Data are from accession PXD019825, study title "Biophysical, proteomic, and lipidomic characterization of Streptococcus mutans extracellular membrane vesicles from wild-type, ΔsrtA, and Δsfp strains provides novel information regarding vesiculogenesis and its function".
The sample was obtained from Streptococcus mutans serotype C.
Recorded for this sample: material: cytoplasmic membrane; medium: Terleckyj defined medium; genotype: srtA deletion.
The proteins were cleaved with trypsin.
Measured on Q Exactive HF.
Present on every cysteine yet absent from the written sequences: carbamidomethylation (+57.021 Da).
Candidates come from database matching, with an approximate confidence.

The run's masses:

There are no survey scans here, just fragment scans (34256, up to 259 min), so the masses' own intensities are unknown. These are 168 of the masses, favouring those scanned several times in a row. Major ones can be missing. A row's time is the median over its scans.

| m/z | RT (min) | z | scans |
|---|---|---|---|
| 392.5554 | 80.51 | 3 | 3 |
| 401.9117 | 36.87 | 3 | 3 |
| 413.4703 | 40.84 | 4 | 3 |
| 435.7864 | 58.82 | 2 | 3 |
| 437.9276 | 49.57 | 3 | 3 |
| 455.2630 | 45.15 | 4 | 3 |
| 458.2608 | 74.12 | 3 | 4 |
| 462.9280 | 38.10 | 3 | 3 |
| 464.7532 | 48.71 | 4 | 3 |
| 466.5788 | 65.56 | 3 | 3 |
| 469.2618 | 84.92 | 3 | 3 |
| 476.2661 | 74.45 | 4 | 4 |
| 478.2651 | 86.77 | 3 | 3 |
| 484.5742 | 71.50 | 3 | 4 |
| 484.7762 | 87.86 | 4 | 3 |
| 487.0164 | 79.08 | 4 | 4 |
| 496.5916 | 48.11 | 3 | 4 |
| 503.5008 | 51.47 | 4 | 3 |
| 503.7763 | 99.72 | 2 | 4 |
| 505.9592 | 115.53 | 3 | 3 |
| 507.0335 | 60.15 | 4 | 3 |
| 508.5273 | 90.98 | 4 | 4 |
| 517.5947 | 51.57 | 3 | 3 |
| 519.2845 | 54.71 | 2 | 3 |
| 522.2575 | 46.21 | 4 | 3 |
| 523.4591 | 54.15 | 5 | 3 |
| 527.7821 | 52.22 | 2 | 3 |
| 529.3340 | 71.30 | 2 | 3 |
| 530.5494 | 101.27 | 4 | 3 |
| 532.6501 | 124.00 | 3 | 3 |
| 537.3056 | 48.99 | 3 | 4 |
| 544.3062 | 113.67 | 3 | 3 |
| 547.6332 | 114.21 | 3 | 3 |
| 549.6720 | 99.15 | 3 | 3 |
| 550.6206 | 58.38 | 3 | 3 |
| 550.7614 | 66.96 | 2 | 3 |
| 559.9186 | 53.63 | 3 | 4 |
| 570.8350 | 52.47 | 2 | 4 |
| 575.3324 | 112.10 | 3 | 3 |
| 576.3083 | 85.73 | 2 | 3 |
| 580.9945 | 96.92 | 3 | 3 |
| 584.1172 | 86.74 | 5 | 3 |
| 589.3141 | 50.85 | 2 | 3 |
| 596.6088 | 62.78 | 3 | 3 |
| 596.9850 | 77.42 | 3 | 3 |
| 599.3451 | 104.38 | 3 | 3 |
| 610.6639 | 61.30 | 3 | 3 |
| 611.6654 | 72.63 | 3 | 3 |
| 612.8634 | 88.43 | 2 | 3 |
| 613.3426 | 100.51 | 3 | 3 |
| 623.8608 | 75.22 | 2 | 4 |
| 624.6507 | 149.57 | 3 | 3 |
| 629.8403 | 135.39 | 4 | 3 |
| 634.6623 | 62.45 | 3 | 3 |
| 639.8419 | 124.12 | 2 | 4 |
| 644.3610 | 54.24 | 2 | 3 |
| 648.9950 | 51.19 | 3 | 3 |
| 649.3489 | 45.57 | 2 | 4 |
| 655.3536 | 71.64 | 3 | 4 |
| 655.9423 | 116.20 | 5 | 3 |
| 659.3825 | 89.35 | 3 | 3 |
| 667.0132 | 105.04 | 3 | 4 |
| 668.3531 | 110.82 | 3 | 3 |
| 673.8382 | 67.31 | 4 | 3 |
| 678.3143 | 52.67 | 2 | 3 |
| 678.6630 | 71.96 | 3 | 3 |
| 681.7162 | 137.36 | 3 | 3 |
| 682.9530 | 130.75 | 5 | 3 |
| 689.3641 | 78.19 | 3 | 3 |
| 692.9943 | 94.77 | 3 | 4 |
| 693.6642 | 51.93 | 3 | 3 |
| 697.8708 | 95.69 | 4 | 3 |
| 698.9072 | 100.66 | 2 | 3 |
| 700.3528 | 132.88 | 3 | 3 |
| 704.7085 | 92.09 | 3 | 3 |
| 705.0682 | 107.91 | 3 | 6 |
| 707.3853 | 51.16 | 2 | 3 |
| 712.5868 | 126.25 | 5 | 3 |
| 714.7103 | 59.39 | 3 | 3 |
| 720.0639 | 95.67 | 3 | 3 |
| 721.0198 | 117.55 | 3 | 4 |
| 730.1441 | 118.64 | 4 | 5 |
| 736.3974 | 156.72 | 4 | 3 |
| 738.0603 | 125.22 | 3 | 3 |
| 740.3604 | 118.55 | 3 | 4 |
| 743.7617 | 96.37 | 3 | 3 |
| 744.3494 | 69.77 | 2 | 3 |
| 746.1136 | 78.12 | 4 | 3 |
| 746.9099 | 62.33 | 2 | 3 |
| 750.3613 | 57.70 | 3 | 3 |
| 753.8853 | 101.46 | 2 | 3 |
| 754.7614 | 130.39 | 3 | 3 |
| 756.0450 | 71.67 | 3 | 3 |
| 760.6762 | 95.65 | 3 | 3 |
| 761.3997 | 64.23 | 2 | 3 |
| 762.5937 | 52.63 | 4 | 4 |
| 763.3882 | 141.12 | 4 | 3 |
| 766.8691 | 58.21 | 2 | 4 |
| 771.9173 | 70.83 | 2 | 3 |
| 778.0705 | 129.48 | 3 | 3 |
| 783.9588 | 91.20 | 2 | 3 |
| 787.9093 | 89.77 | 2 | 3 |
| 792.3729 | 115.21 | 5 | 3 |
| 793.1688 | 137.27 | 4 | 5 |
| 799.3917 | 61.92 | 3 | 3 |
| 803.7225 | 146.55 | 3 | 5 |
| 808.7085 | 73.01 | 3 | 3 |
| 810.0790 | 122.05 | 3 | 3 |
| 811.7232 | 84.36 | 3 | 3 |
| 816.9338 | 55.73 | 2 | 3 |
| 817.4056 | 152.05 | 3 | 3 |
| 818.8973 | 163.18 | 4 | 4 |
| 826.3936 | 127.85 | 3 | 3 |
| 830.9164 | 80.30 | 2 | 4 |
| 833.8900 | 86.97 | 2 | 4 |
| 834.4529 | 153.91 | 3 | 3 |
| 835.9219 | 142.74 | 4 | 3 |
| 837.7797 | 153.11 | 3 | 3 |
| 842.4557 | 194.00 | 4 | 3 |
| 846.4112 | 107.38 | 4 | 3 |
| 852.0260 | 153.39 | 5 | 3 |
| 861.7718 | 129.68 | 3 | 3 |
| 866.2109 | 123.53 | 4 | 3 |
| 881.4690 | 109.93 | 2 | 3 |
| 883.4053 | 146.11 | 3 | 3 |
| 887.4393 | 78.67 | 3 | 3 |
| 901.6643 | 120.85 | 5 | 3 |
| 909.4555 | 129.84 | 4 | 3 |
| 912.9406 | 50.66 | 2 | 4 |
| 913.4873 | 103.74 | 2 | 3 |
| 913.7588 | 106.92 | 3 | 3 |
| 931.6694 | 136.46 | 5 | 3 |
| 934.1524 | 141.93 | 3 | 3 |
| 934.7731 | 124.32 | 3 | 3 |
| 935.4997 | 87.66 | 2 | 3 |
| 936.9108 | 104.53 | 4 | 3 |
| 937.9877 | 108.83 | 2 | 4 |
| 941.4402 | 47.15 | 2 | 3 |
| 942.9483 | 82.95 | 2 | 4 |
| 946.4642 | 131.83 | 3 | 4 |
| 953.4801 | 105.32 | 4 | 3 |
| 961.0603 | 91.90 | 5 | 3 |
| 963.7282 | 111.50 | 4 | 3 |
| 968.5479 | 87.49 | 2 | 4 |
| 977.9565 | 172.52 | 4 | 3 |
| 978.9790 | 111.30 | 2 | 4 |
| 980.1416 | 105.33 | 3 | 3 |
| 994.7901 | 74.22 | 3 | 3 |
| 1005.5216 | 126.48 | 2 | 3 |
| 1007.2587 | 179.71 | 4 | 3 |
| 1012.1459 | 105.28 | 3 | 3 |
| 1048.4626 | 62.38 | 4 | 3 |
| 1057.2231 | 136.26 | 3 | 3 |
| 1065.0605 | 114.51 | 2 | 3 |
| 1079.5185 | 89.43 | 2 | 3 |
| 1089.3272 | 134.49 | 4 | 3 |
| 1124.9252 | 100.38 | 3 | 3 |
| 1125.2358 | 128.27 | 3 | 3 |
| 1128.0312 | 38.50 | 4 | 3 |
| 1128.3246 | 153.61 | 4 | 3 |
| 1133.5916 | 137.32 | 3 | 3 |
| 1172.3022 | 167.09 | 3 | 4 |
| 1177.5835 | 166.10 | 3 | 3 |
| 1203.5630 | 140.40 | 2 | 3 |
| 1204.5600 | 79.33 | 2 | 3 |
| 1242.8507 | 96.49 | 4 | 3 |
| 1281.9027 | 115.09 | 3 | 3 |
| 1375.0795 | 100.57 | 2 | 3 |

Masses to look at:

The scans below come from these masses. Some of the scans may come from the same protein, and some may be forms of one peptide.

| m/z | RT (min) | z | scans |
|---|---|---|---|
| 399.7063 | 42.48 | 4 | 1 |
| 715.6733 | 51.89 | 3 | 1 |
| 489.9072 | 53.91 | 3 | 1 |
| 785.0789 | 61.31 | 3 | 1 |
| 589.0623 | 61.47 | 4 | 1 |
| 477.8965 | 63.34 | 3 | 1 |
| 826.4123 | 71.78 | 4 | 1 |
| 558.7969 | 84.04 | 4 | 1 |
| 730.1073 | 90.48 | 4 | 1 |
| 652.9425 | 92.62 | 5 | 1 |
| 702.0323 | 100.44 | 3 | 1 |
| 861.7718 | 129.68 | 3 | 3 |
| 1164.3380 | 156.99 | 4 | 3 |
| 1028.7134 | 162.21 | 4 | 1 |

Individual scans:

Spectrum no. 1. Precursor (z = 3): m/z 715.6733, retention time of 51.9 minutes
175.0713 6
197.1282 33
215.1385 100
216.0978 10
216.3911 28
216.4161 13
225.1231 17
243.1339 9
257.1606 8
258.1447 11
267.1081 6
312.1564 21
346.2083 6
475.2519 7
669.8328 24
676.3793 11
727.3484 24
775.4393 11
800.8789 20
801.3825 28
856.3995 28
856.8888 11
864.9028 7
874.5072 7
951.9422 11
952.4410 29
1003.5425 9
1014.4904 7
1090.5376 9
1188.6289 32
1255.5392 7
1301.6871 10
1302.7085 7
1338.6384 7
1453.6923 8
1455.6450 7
Interpreted peaks:
- y3, 346.2083
- y4, 475.2519
- y9, 1090.5376
- y11, 1338.6384
- y11^2, 669.8328
- y12, 1453.6923
- y12^2, 727.3484
- y13^2, 800.8789
- y14^2, 864.9028
- y16^2, 951.9422
- b2, 243.1339
- y2-H2O, 257.1606
- y2-NH3, 258.1447
- y14-NH3^2, 856.3995
- b2-H2O, 225.1231
- b3-H2O, 312.1564
- a2, 215.1385
- internal SS, 175.0713
- internal SQ, 216.0978
- y13^2 M+1, 801.3825
Best match: ELSSQFDTFTTRQEEAQK
Probability: 90%
From: Aminoacyltransferase FemA (IGS65_004445, A0AAX1K4X7)
Likely co-fragmented peptide: KLGQEVVFPGVTR (2+), giving y6 676.3793, y7 775.4393, y8 874.5072, y11 1188.6289

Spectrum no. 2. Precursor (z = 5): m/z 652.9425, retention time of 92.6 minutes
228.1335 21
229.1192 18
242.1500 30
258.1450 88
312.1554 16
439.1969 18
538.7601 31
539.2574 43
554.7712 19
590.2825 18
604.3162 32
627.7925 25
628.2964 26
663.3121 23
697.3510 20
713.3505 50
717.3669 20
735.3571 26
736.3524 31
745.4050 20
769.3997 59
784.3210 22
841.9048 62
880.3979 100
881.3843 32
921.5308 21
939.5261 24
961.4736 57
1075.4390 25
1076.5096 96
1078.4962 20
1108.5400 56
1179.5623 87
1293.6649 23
Interpreted peaks:
- y7, 745.4050
- y9, 961.4736
- y10, 1108.5400
- y10^2, 554.7712
- y11, 1179.5623
- y11^2, 590.2825
- b3, 242.1500
- b10, 939.5261
- b10-H2O, 921.5308
- internal GTV, 258.1450
- internal PVD, 312.1554
Best match: GIAIKPSGNTVYAPVDGTVQIAFDTGHAYGIK
Probability: 60%
From: PTS system sucrose-specific EIIBCA component (scrA, P12655), if the peptide is right

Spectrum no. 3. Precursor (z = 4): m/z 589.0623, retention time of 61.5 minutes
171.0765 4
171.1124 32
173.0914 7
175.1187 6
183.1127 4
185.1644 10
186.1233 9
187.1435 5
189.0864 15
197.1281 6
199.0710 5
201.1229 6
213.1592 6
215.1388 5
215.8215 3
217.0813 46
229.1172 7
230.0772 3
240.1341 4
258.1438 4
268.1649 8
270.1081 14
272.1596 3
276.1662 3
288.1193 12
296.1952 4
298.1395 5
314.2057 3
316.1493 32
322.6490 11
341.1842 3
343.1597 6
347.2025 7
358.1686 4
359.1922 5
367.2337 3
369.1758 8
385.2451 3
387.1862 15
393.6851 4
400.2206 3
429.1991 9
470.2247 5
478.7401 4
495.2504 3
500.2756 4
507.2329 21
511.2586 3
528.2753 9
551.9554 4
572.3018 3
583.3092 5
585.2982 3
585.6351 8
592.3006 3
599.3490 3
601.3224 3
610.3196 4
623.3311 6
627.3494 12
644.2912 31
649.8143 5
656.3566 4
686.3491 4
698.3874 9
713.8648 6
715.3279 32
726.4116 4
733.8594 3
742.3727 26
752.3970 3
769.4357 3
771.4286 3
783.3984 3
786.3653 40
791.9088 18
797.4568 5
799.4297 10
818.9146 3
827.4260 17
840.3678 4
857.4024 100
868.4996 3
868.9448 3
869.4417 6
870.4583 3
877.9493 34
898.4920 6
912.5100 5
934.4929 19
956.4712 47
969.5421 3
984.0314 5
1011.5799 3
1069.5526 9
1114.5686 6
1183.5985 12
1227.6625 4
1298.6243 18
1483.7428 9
Interpreted peaks:
- y1, 175.1187
- y2, 276.1662
- y3, 347.2025
- y4, 507.2329
- y5, 644.2912
- y5^2, 322.6490
- y6, 715.3279
- y6^2, 358.1686
- y7, 786.3653
- y7^2, 393.6851
- y8, 857.4024
- y9, 956.4712
- y9^2, 478.7401
- y10, 1069.5526
- y11, 1183.5985
- y11^2, 592.3006
- y12, 1298.6243
- y12^2, 649.8143
- y13^2, 713.8648
- y14, 1483.7428
- y14^2, 742.3727
- y14^3, 495.2504
- y15^2, 791.9088
- y15^3, 528.2753
- y16^2, 827.4260
- y16^3, 551.9554
- y17^2, 877.9493
- y17^3, 585.6351
- y18^2, 934.4929
- y18^3, 623.3311
- y19^2, 984.0314
- y19^3, 656.3566
- b2, 171.1124
- b3, 258.1438
- b4, 387.1862
- b8, 771.4286
- y8-NH3, 840.3678
- y9-NH3^2, 470.2247
- y14-NH3^2, 733.8594
- y15-NH3^2, 783.3984
- y16-NH3^2, 818.9146
- y17-H2O^2, 868.9448
- y17-NH3^2, 869.4417
- b3-H2O, 240.1341
- b4-H2O, 369.1758
- a4, 359.1922
- internal TA, 173.0914
- internal VI-CO, 185.1644
- internal GK, 186.1233
- internal IT-CO, 187.1435
- internal SE-CO, 189.0864
- internal IT-H2O, 197.1281
- internal SE-H2O, 199.0710
- internal EV-CO, 201.1229
- internal VI, 213.1592
- internal IT, 215.1388
- internal SE, 217.0813
- internal EV, 229.1172
- internal DN, 230.0772
- internal ASE-H2O, 270.1081
- internal TAV, 272.1596
- internal ASE, 288.1193
- internal VIT-H2O, 296.1952
- internal SEV-H2O, 298.1395
- internal VIT, 314.2057
- internal SEV, 316.1493
- internal DNL, 343.1597
- internal VITA, 385.2451
- internal VGKD, 400.2206
Best match: VASEVITAVGKDNLVAAAHCATR
Probability: 99%
From: PTS system sucrose-specific EIIBCA component (scrA, P12655)

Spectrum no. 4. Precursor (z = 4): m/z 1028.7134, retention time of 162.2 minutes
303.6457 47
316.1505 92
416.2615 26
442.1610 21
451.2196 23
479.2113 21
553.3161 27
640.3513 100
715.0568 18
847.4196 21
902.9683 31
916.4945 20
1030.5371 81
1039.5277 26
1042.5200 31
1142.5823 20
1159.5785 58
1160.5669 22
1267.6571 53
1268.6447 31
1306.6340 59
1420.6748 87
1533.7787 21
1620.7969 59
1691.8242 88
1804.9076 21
Interpreted peaks:
- y3, 416.2615
- y4, 553.3161
- y5, 640.3513
- y7, 916.4945
- y8, 1030.5371
- y9, 1159.5785
- y10, 1306.6340
- y11, 1420.6748
- y12, 1533.7787
- y13, 1620.7969
- y14, 1691.8242
- y15, 1804.9076
- y15^2, 902.9683
- b3, 316.1505
- b4, 479.2113
- a4, 451.2196
- internal DYY, 442.1610
Best match: SLDYYQDFYDSFGNNAEFMIASLNFENYLSHLQR
Probability: 90%
From: Aminoacyltransferase FemA (IGS65_004445, A0AAX1K4X7)

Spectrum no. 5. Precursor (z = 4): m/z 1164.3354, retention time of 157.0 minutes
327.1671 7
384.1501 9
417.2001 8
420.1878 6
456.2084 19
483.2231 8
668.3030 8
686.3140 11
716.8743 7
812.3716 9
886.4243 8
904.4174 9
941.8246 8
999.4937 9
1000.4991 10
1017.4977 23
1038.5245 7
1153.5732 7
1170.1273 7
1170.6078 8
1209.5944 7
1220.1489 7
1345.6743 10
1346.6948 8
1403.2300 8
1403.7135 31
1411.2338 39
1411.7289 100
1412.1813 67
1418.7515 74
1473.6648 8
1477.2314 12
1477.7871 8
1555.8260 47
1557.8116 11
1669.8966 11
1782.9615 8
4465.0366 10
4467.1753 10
Interpreted peaks: -
Best match: no reliable match

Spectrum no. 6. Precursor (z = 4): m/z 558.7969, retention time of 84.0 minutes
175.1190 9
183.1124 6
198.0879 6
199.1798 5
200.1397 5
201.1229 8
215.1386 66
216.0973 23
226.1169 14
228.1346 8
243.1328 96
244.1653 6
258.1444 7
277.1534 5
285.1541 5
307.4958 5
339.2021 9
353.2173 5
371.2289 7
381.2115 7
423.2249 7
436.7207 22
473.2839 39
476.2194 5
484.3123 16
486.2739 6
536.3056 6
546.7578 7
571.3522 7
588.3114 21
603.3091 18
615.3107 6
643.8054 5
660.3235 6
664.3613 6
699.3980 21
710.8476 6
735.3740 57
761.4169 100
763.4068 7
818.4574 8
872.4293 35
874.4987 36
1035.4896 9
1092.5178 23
Interpreted peaks:
- y1, 175.1190
- y4, 473.2839
- y5, 588.3114
- y6, 735.3740
- y7, 872.4293
- y7^2, 436.7207
- y8, 1035.4896
- y9, 1092.5178
- y9^2, 546.7578
- y10^2, 603.3091
- y11^2, 660.3235
- y12^2, 710.8476
- b2, 258.1444
- b3, 371.2289
- b4, 484.3123
- b5, 571.3522
- b6, 699.3980
- b3-H2O, 353.2173
- internal IS-H2O, 183.1124
- internal SQ-H2O, 198.0879
- internal NL-CO, 200.1397
- internal IS, 201.1229
- internal LT, 215.1386
- internal SQ, 216.0973
- internal NL, 228.1346
- internal EL, 243.1328
- internal NLG, 285.1541
Best match: KELISQLTNLGYHFDGLQR
Probability: 90%
From: Aminoacyltransferase FemA (IGS65_004445, A0AAX1K4X7)

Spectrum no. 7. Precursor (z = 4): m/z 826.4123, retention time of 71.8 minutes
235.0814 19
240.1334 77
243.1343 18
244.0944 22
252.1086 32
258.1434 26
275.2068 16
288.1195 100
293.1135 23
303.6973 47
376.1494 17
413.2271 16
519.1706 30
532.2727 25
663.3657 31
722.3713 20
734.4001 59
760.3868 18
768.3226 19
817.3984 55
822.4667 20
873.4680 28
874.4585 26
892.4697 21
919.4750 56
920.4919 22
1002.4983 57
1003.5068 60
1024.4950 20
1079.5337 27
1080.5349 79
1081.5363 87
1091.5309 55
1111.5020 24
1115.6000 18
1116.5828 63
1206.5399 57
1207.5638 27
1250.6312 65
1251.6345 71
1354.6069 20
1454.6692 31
Interpreted peaks:
- y2, 275.2068
- y6, 663.3657
- y7, 734.4001
- y9, 919.4750
- y11, 1091.5309
- y12, 1206.5399
- y14, 1454.6692
- y20^2, 1111.5020
- b2, 258.1434
- b2-H2O, 240.1334
- b8-H2O, 822.4667
- internal SAE, 288.1195
- internal PYD, 376.1494
Best match: EKGALELVIKPYDTYQTFDGDGQATSAEKK
Probability: 90%
From: Aminoacyltransferase FemA (IGS65_004445, A0AAX1K4X7)

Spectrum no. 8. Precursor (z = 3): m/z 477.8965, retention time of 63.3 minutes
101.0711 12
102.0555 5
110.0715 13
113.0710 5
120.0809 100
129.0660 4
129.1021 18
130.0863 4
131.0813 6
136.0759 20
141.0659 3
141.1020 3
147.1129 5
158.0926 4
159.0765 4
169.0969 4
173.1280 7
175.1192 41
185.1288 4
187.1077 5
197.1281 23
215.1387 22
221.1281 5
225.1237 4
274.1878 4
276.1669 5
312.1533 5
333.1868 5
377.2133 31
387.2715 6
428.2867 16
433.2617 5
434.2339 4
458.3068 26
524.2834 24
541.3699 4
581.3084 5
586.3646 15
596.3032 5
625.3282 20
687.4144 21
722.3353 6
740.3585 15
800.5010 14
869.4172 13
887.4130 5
Interpreted peaks:
- y1, 175.1192
- y2, 276.1669
- y3, 377.2133
- y4, 524.2834
- y5, 625.3282
- y6, 740.3585
- y1-NH3, 158.0926
- y7-H2O, 869.4172
- b2-H2O, 225.1237
- b3-H2O, 312.1533
- a1, 102.0555
- a2, 215.1387
- Imm-Q, 101.0711
- Imm-F, 120.0809
Best match: ELSSQFDTFTTR
Probability: 99%
From: Aminoacyltransferase FemA (IGS65_004445, A0AAX1K4X7)

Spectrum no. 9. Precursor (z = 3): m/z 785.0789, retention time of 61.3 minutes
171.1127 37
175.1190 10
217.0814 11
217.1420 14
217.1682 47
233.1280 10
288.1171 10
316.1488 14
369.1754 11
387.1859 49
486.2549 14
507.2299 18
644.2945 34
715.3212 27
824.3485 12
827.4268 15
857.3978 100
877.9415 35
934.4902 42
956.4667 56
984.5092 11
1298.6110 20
The same neutral mass as scan 3, in a different charge state and at about the same time. Recurring here: that scan's y5, y6, y8, y9, y12, y16^2, y17^2 and y18^2.
Interpreted peaks:
- y1, 175.1190
- y4, 507.2299
- y5, 644.2945
- y6, 715.3212
- y8, 857.3978
- y9, 956.4667
- y12, 1298.6110
- y16^2, 827.4268
- y17^2, 877.9415
- y18^2, 934.4902
- b2, 171.1127
- b4, 387.1859
- b5, 486.2549
- b4-H2O, 369.1754
- internal SE, 217.0814
- internal ASE, 288.1171
- internal SEV, 316.1488
Best match: VASEVITAVGKDNLVAAAHCATR
Probability: 99%
From: PTS system sucrose-specific EIIBCA component (scrA, P12655)

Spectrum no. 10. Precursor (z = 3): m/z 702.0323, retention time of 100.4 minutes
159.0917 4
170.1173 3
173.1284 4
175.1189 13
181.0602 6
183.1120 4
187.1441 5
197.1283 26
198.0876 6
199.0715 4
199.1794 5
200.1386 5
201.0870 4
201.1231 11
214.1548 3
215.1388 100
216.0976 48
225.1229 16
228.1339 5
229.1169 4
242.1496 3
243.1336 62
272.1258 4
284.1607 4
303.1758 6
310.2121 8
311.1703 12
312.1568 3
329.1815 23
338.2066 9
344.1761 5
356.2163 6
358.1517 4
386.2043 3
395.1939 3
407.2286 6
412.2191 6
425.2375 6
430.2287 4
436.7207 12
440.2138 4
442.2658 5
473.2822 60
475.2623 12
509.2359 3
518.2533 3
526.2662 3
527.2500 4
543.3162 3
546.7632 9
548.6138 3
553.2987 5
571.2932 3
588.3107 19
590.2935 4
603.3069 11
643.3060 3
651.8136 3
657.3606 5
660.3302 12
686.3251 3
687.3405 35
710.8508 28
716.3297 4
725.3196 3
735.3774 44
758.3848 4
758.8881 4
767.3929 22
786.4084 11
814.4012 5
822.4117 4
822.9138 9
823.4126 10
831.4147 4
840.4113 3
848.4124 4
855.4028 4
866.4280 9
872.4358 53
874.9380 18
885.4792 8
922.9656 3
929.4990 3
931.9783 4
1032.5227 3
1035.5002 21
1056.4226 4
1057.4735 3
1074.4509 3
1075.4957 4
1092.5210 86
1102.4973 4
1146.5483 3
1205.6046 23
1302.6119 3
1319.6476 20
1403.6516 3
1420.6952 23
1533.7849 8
Compared with scan 6, the neutral mass is about 128.08 Da lighter. Shared peaks include that scan's y7, y7^2, y8, y9, y9^2, y10^2, y11^2 and y12^2.
Interpreted peaks:
- y1, 175.1189
- y2, 303.1758
- y4, 473.2822
- y5, 588.3107
- y6, 735.3774
- y7, 872.4358
- y7^2, 436.7207
- y8, 1035.5002
- y8^2, 518.2533
- y9, 1092.5210
- y9^2, 546.7632
- y10, 1205.6046
- y10^2, 603.3069
- y11, 1319.6476
- y11^2, 660.3302
- y12, 1420.6952
- y12^2, 710.8508
- y13, 1533.7849
- y13^2, 767.3929
- y14^2, 831.4147
- y15^2, 874.9380
- b2, 243.1336
- b3, 356.2163
- b13^2, 758.8881
- y7-NH3, 855.4028
- y9-NH3, 1075.4957
- y11-NH3, 1302.6119
- y11-NH3^2, 651.8136
- y13-H2O^2, 758.3848
- y14-H2O^2, 822.4117
- y14-NH3^2, 822.9138
- y15-NH3^2, 866.4280
- y16-NH3^2, 922.9656
- b2-H2O, 225.1229
- b3-H2O, 338.2066
- b4-H2O, 425.2375
- b5-H2O, 553.2987
- a2, 215.1388
- internal IS-CO, 173.1284
- internal IS-H2O, 183.1120
- internal SQ-H2O, 198.0876
- internal NL-CO, 200.1386
- internal IS, 201.1231
- internal QL-CO, 214.1548
- internal SQ, 216.0976
- internal NL, 228.1339
- internal QL, 242.1496
- internal ISQ-H2O, 311.1703
- internal ISQ, 329.1815
- internal GYH, 358.1517
- internal TNLG, 386.2043
- internal SQLT, 430.2287
- internal LISQ, 442.2658
- y14-NH3^2 M+1, 823.4126
Best match: ELISQLTNLGYHFDGLQR
Probability: 99%
From: Aminoacyltransferase FemA (IGS65_004445, A0AAX1K4X7)

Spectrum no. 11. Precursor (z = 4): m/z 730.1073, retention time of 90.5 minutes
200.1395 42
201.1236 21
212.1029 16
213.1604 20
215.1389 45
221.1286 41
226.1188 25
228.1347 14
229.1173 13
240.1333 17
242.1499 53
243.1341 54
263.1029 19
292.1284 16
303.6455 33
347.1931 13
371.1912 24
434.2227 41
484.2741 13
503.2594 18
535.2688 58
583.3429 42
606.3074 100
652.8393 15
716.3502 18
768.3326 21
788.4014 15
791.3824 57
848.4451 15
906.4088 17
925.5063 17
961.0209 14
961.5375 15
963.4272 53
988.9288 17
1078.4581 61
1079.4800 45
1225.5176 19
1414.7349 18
Interpreted peaks:
- y3, 347.1931
- y4, 434.2227
- y5, 535.2688
- y6, 606.3074
- y8, 791.3824
- y9, 906.4088
- y10, 963.4272
- y11, 1078.4581
- y12, 1225.5176
- b3, 242.1499
- b4, 371.1912
- b5, 484.2741
- b6, 583.3429
- y7-H2O, 716.3502
- internal LV, 213.1604
- internal LE-CO, 215.1389
- internal LE, 243.1341
- internal FD, 263.1029
- internal YQ, 292.1284
Best match: GALELVIKPYDTYQTFDGDGQATSAEK
Probability: 99%
From: Aminoacyltransferase FemA (IGS65_004445, A0AAX1K4X7)

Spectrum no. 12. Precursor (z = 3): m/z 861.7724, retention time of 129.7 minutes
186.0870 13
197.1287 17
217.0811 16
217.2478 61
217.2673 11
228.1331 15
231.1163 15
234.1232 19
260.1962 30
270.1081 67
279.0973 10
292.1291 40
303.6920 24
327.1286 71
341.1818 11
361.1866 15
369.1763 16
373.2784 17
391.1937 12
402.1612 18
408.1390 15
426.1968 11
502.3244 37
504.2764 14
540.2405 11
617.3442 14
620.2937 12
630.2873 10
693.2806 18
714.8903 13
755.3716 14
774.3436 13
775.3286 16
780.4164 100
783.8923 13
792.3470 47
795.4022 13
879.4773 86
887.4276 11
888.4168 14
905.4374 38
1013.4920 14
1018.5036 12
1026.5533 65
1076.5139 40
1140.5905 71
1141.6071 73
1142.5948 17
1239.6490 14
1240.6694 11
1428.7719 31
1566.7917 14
Interpreted peaks:
- y2, 260.1962
- y3, 373.2784
- y4, 502.3244
- y5, 617.3442
- y6, 780.4164
- y7, 879.4773
- y8, 1026.5533
- y9, 1140.5905
- y10, 1239.6490
- b2, 217.0811
- b4, 402.1612
- b6, 693.2806
- b7, 792.3470
- b8, 905.4374
- b9, 1018.5036
- b7-H2O, 774.3436
- b7-NH3, 775.3286
- b8-H2O, 887.4276
- b8-NH3, 888.4168
- internal GQ, 186.0870
- internal QV, 228.1331
- internal PGD, 270.1081
- internal YD, 279.0973
- internal QY, 292.1291
- internal GPGD, 327.1286
- internal VNF, 361.1866
- internal PGDV, 369.1763
- internal YQV, 391.1937
- internal YDE, 408.1390
- internal YQVI, 504.2764
- internal PGDVNF, 630.2873
Best match: TDGQYQVIIGPGDVNFVYDEIIK
Probability: 99%
From: PTS system sucrose-specific EIIBCA component (scrA, P12655)

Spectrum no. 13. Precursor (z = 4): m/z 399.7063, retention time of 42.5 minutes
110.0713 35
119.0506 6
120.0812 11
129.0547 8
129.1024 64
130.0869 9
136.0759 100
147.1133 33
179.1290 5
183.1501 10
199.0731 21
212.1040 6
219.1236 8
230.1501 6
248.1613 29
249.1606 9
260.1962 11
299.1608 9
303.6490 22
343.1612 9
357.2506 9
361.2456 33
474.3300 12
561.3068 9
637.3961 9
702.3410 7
Interpreted peaks:
- y1, 147.1133
- y2, 260.1962
- y3, 357.2506
- y3^2, 179.1290
- b6, 702.3410
- y1-H2O, 129.1024
- y1-NH3, 130.0869
- b6-NH3^2, 343.1612
- internal PN, 212.1040
- Imm-H, 110.0713
- Imm-F, 120.0812
- Imm-Y, 136.0759
Best match: KMGTFHYYPNPLK
Probability: 90%
From: Aminoacyltransferase FemA (IGS65_004445, A0AAX1K4X7)
Likely co-fragmented peptide: FKGEVYILTK (3+), giving y2 248.1613, y3 361.2456, y4 474.3300, b5 561.3068, y5 637.3961

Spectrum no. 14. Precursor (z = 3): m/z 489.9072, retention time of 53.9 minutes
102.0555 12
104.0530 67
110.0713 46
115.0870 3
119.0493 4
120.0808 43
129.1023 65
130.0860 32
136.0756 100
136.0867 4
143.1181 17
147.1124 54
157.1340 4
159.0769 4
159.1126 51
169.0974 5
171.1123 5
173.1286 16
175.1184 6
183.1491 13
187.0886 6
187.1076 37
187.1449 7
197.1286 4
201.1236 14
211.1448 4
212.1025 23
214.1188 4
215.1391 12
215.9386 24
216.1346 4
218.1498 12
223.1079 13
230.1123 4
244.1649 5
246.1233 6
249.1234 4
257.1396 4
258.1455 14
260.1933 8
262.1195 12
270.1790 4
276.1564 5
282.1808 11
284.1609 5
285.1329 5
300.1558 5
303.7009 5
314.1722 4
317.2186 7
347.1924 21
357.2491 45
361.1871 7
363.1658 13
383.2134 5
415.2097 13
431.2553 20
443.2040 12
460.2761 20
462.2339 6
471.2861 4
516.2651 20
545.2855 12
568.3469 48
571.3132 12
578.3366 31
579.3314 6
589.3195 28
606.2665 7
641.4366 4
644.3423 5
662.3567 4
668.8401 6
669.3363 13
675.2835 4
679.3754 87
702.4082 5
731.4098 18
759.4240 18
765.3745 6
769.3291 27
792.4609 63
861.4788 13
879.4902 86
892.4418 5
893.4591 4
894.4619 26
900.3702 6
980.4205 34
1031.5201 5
Compared with scan 13, this peptide measures about 128.10 Da lighter. Recurring here: that scan's y1, y2 and y3.
Interpreted peaks:
- y1, 147.1124
- y2, 260.1933
- y3, 357.2491
- y4, 471.2861
- y5, 568.3469
- y6, 731.4098
- y7, 894.4619
- y8, 1031.5201
- y8^2, 516.2651
- y11^2, 668.8401
- b7, 900.3702
- y1-H2O, 129.1023
- y1-NH3, 130.0860
- a3, 262.1195
- internal GTFH, 443.2040
- Imm-M, 104.0530
- Imm-H, 110.0713
- Imm-F, 120.0808
- Imm-Y, 136.0756
Best match: MGTFHYYPNPLK
Probability: 99%
From: Aminoacyltransferase FemA (IGS65_004445, A0AAX1K4X7)
Likely co-fragmented peptide: VSLTFNVAK (2+), giving b2 187.1076, y2 218.1498, y3 317.2186, y6 679.3754, y7 792.4609, y8 879.4902

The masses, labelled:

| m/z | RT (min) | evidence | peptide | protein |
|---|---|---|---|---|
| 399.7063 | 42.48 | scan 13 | KMGTFHYYPNPLK | Aminoacyltransferase FemA (A0AAX1K4X7) |
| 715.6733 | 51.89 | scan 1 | ELSSQFDTFTTRQEEAQK | Aminoacyltransferase FemA (A0AAX1K4X7) |
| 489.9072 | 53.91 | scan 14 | MGTFHYYPNPLK | Aminoacyltransferase FemA (A0AAX1K4X7) |
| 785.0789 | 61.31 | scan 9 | VASEVITAVGKDNLVAAAHCATR | scrA |
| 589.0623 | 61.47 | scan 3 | VASEVITAVGKDNLVAAAHCATR | scrA |
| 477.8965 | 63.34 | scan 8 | ELSSQFDTFTTR | Aminoacyltransferase FemA (A0AAX1K4X7) |
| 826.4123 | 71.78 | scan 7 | EKGALELVIKPYDTYQTFDGDGQATSAEKK | Aminoacyltransferase FemA (A0AAX1K4X7) |
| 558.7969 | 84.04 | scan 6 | KELISQLTNLGYHFDGLQR | Aminoacyltransferase FemA (A0AAX1K4X7) |
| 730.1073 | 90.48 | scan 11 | GALELVIKPYDTYQTFDGDGQATSAEK | Aminoacyltransferase FemA (A0AAX1K4X7) |
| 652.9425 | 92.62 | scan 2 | GIAIKPSGNTVYAPVDGTVQIAFDTGHAYGIK (uncertain) | scrA, if the peptide is right |
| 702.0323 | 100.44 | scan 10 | ELISQLTNLGYHFDGLQR | Aminoacyltransferase FemA (A0AAX1K4X7) |
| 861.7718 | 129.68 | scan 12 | TDGQYQVIIGPGDVNFVYDEIIK | scrA |
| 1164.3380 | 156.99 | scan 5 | unlabelled | - |
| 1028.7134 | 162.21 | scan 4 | SLDYYQDFYDSFGNNAEFMIASLNFENYLSHLQR | Aminoacyltransferase FemA (A0AAX1K4X7) |

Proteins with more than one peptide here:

- Scans 1, 4, 6, 7, 8, 10, 11, 13 and 14: 9 peptides of Aminoacyltransferase FemA (IGS65_004445, A0AAX1K4X7). These scans cover residues 95-142, 215-248, 279-296 and 385-397 of its 410 residues.
- Scans 3, 9 and 12: 2 peptides of PTS system sucrose-specific EIIBCA component (scrA, P12655). These scans cover residues 6-28 and 56-78 of its 664 residues. Scan 2 may belong here too.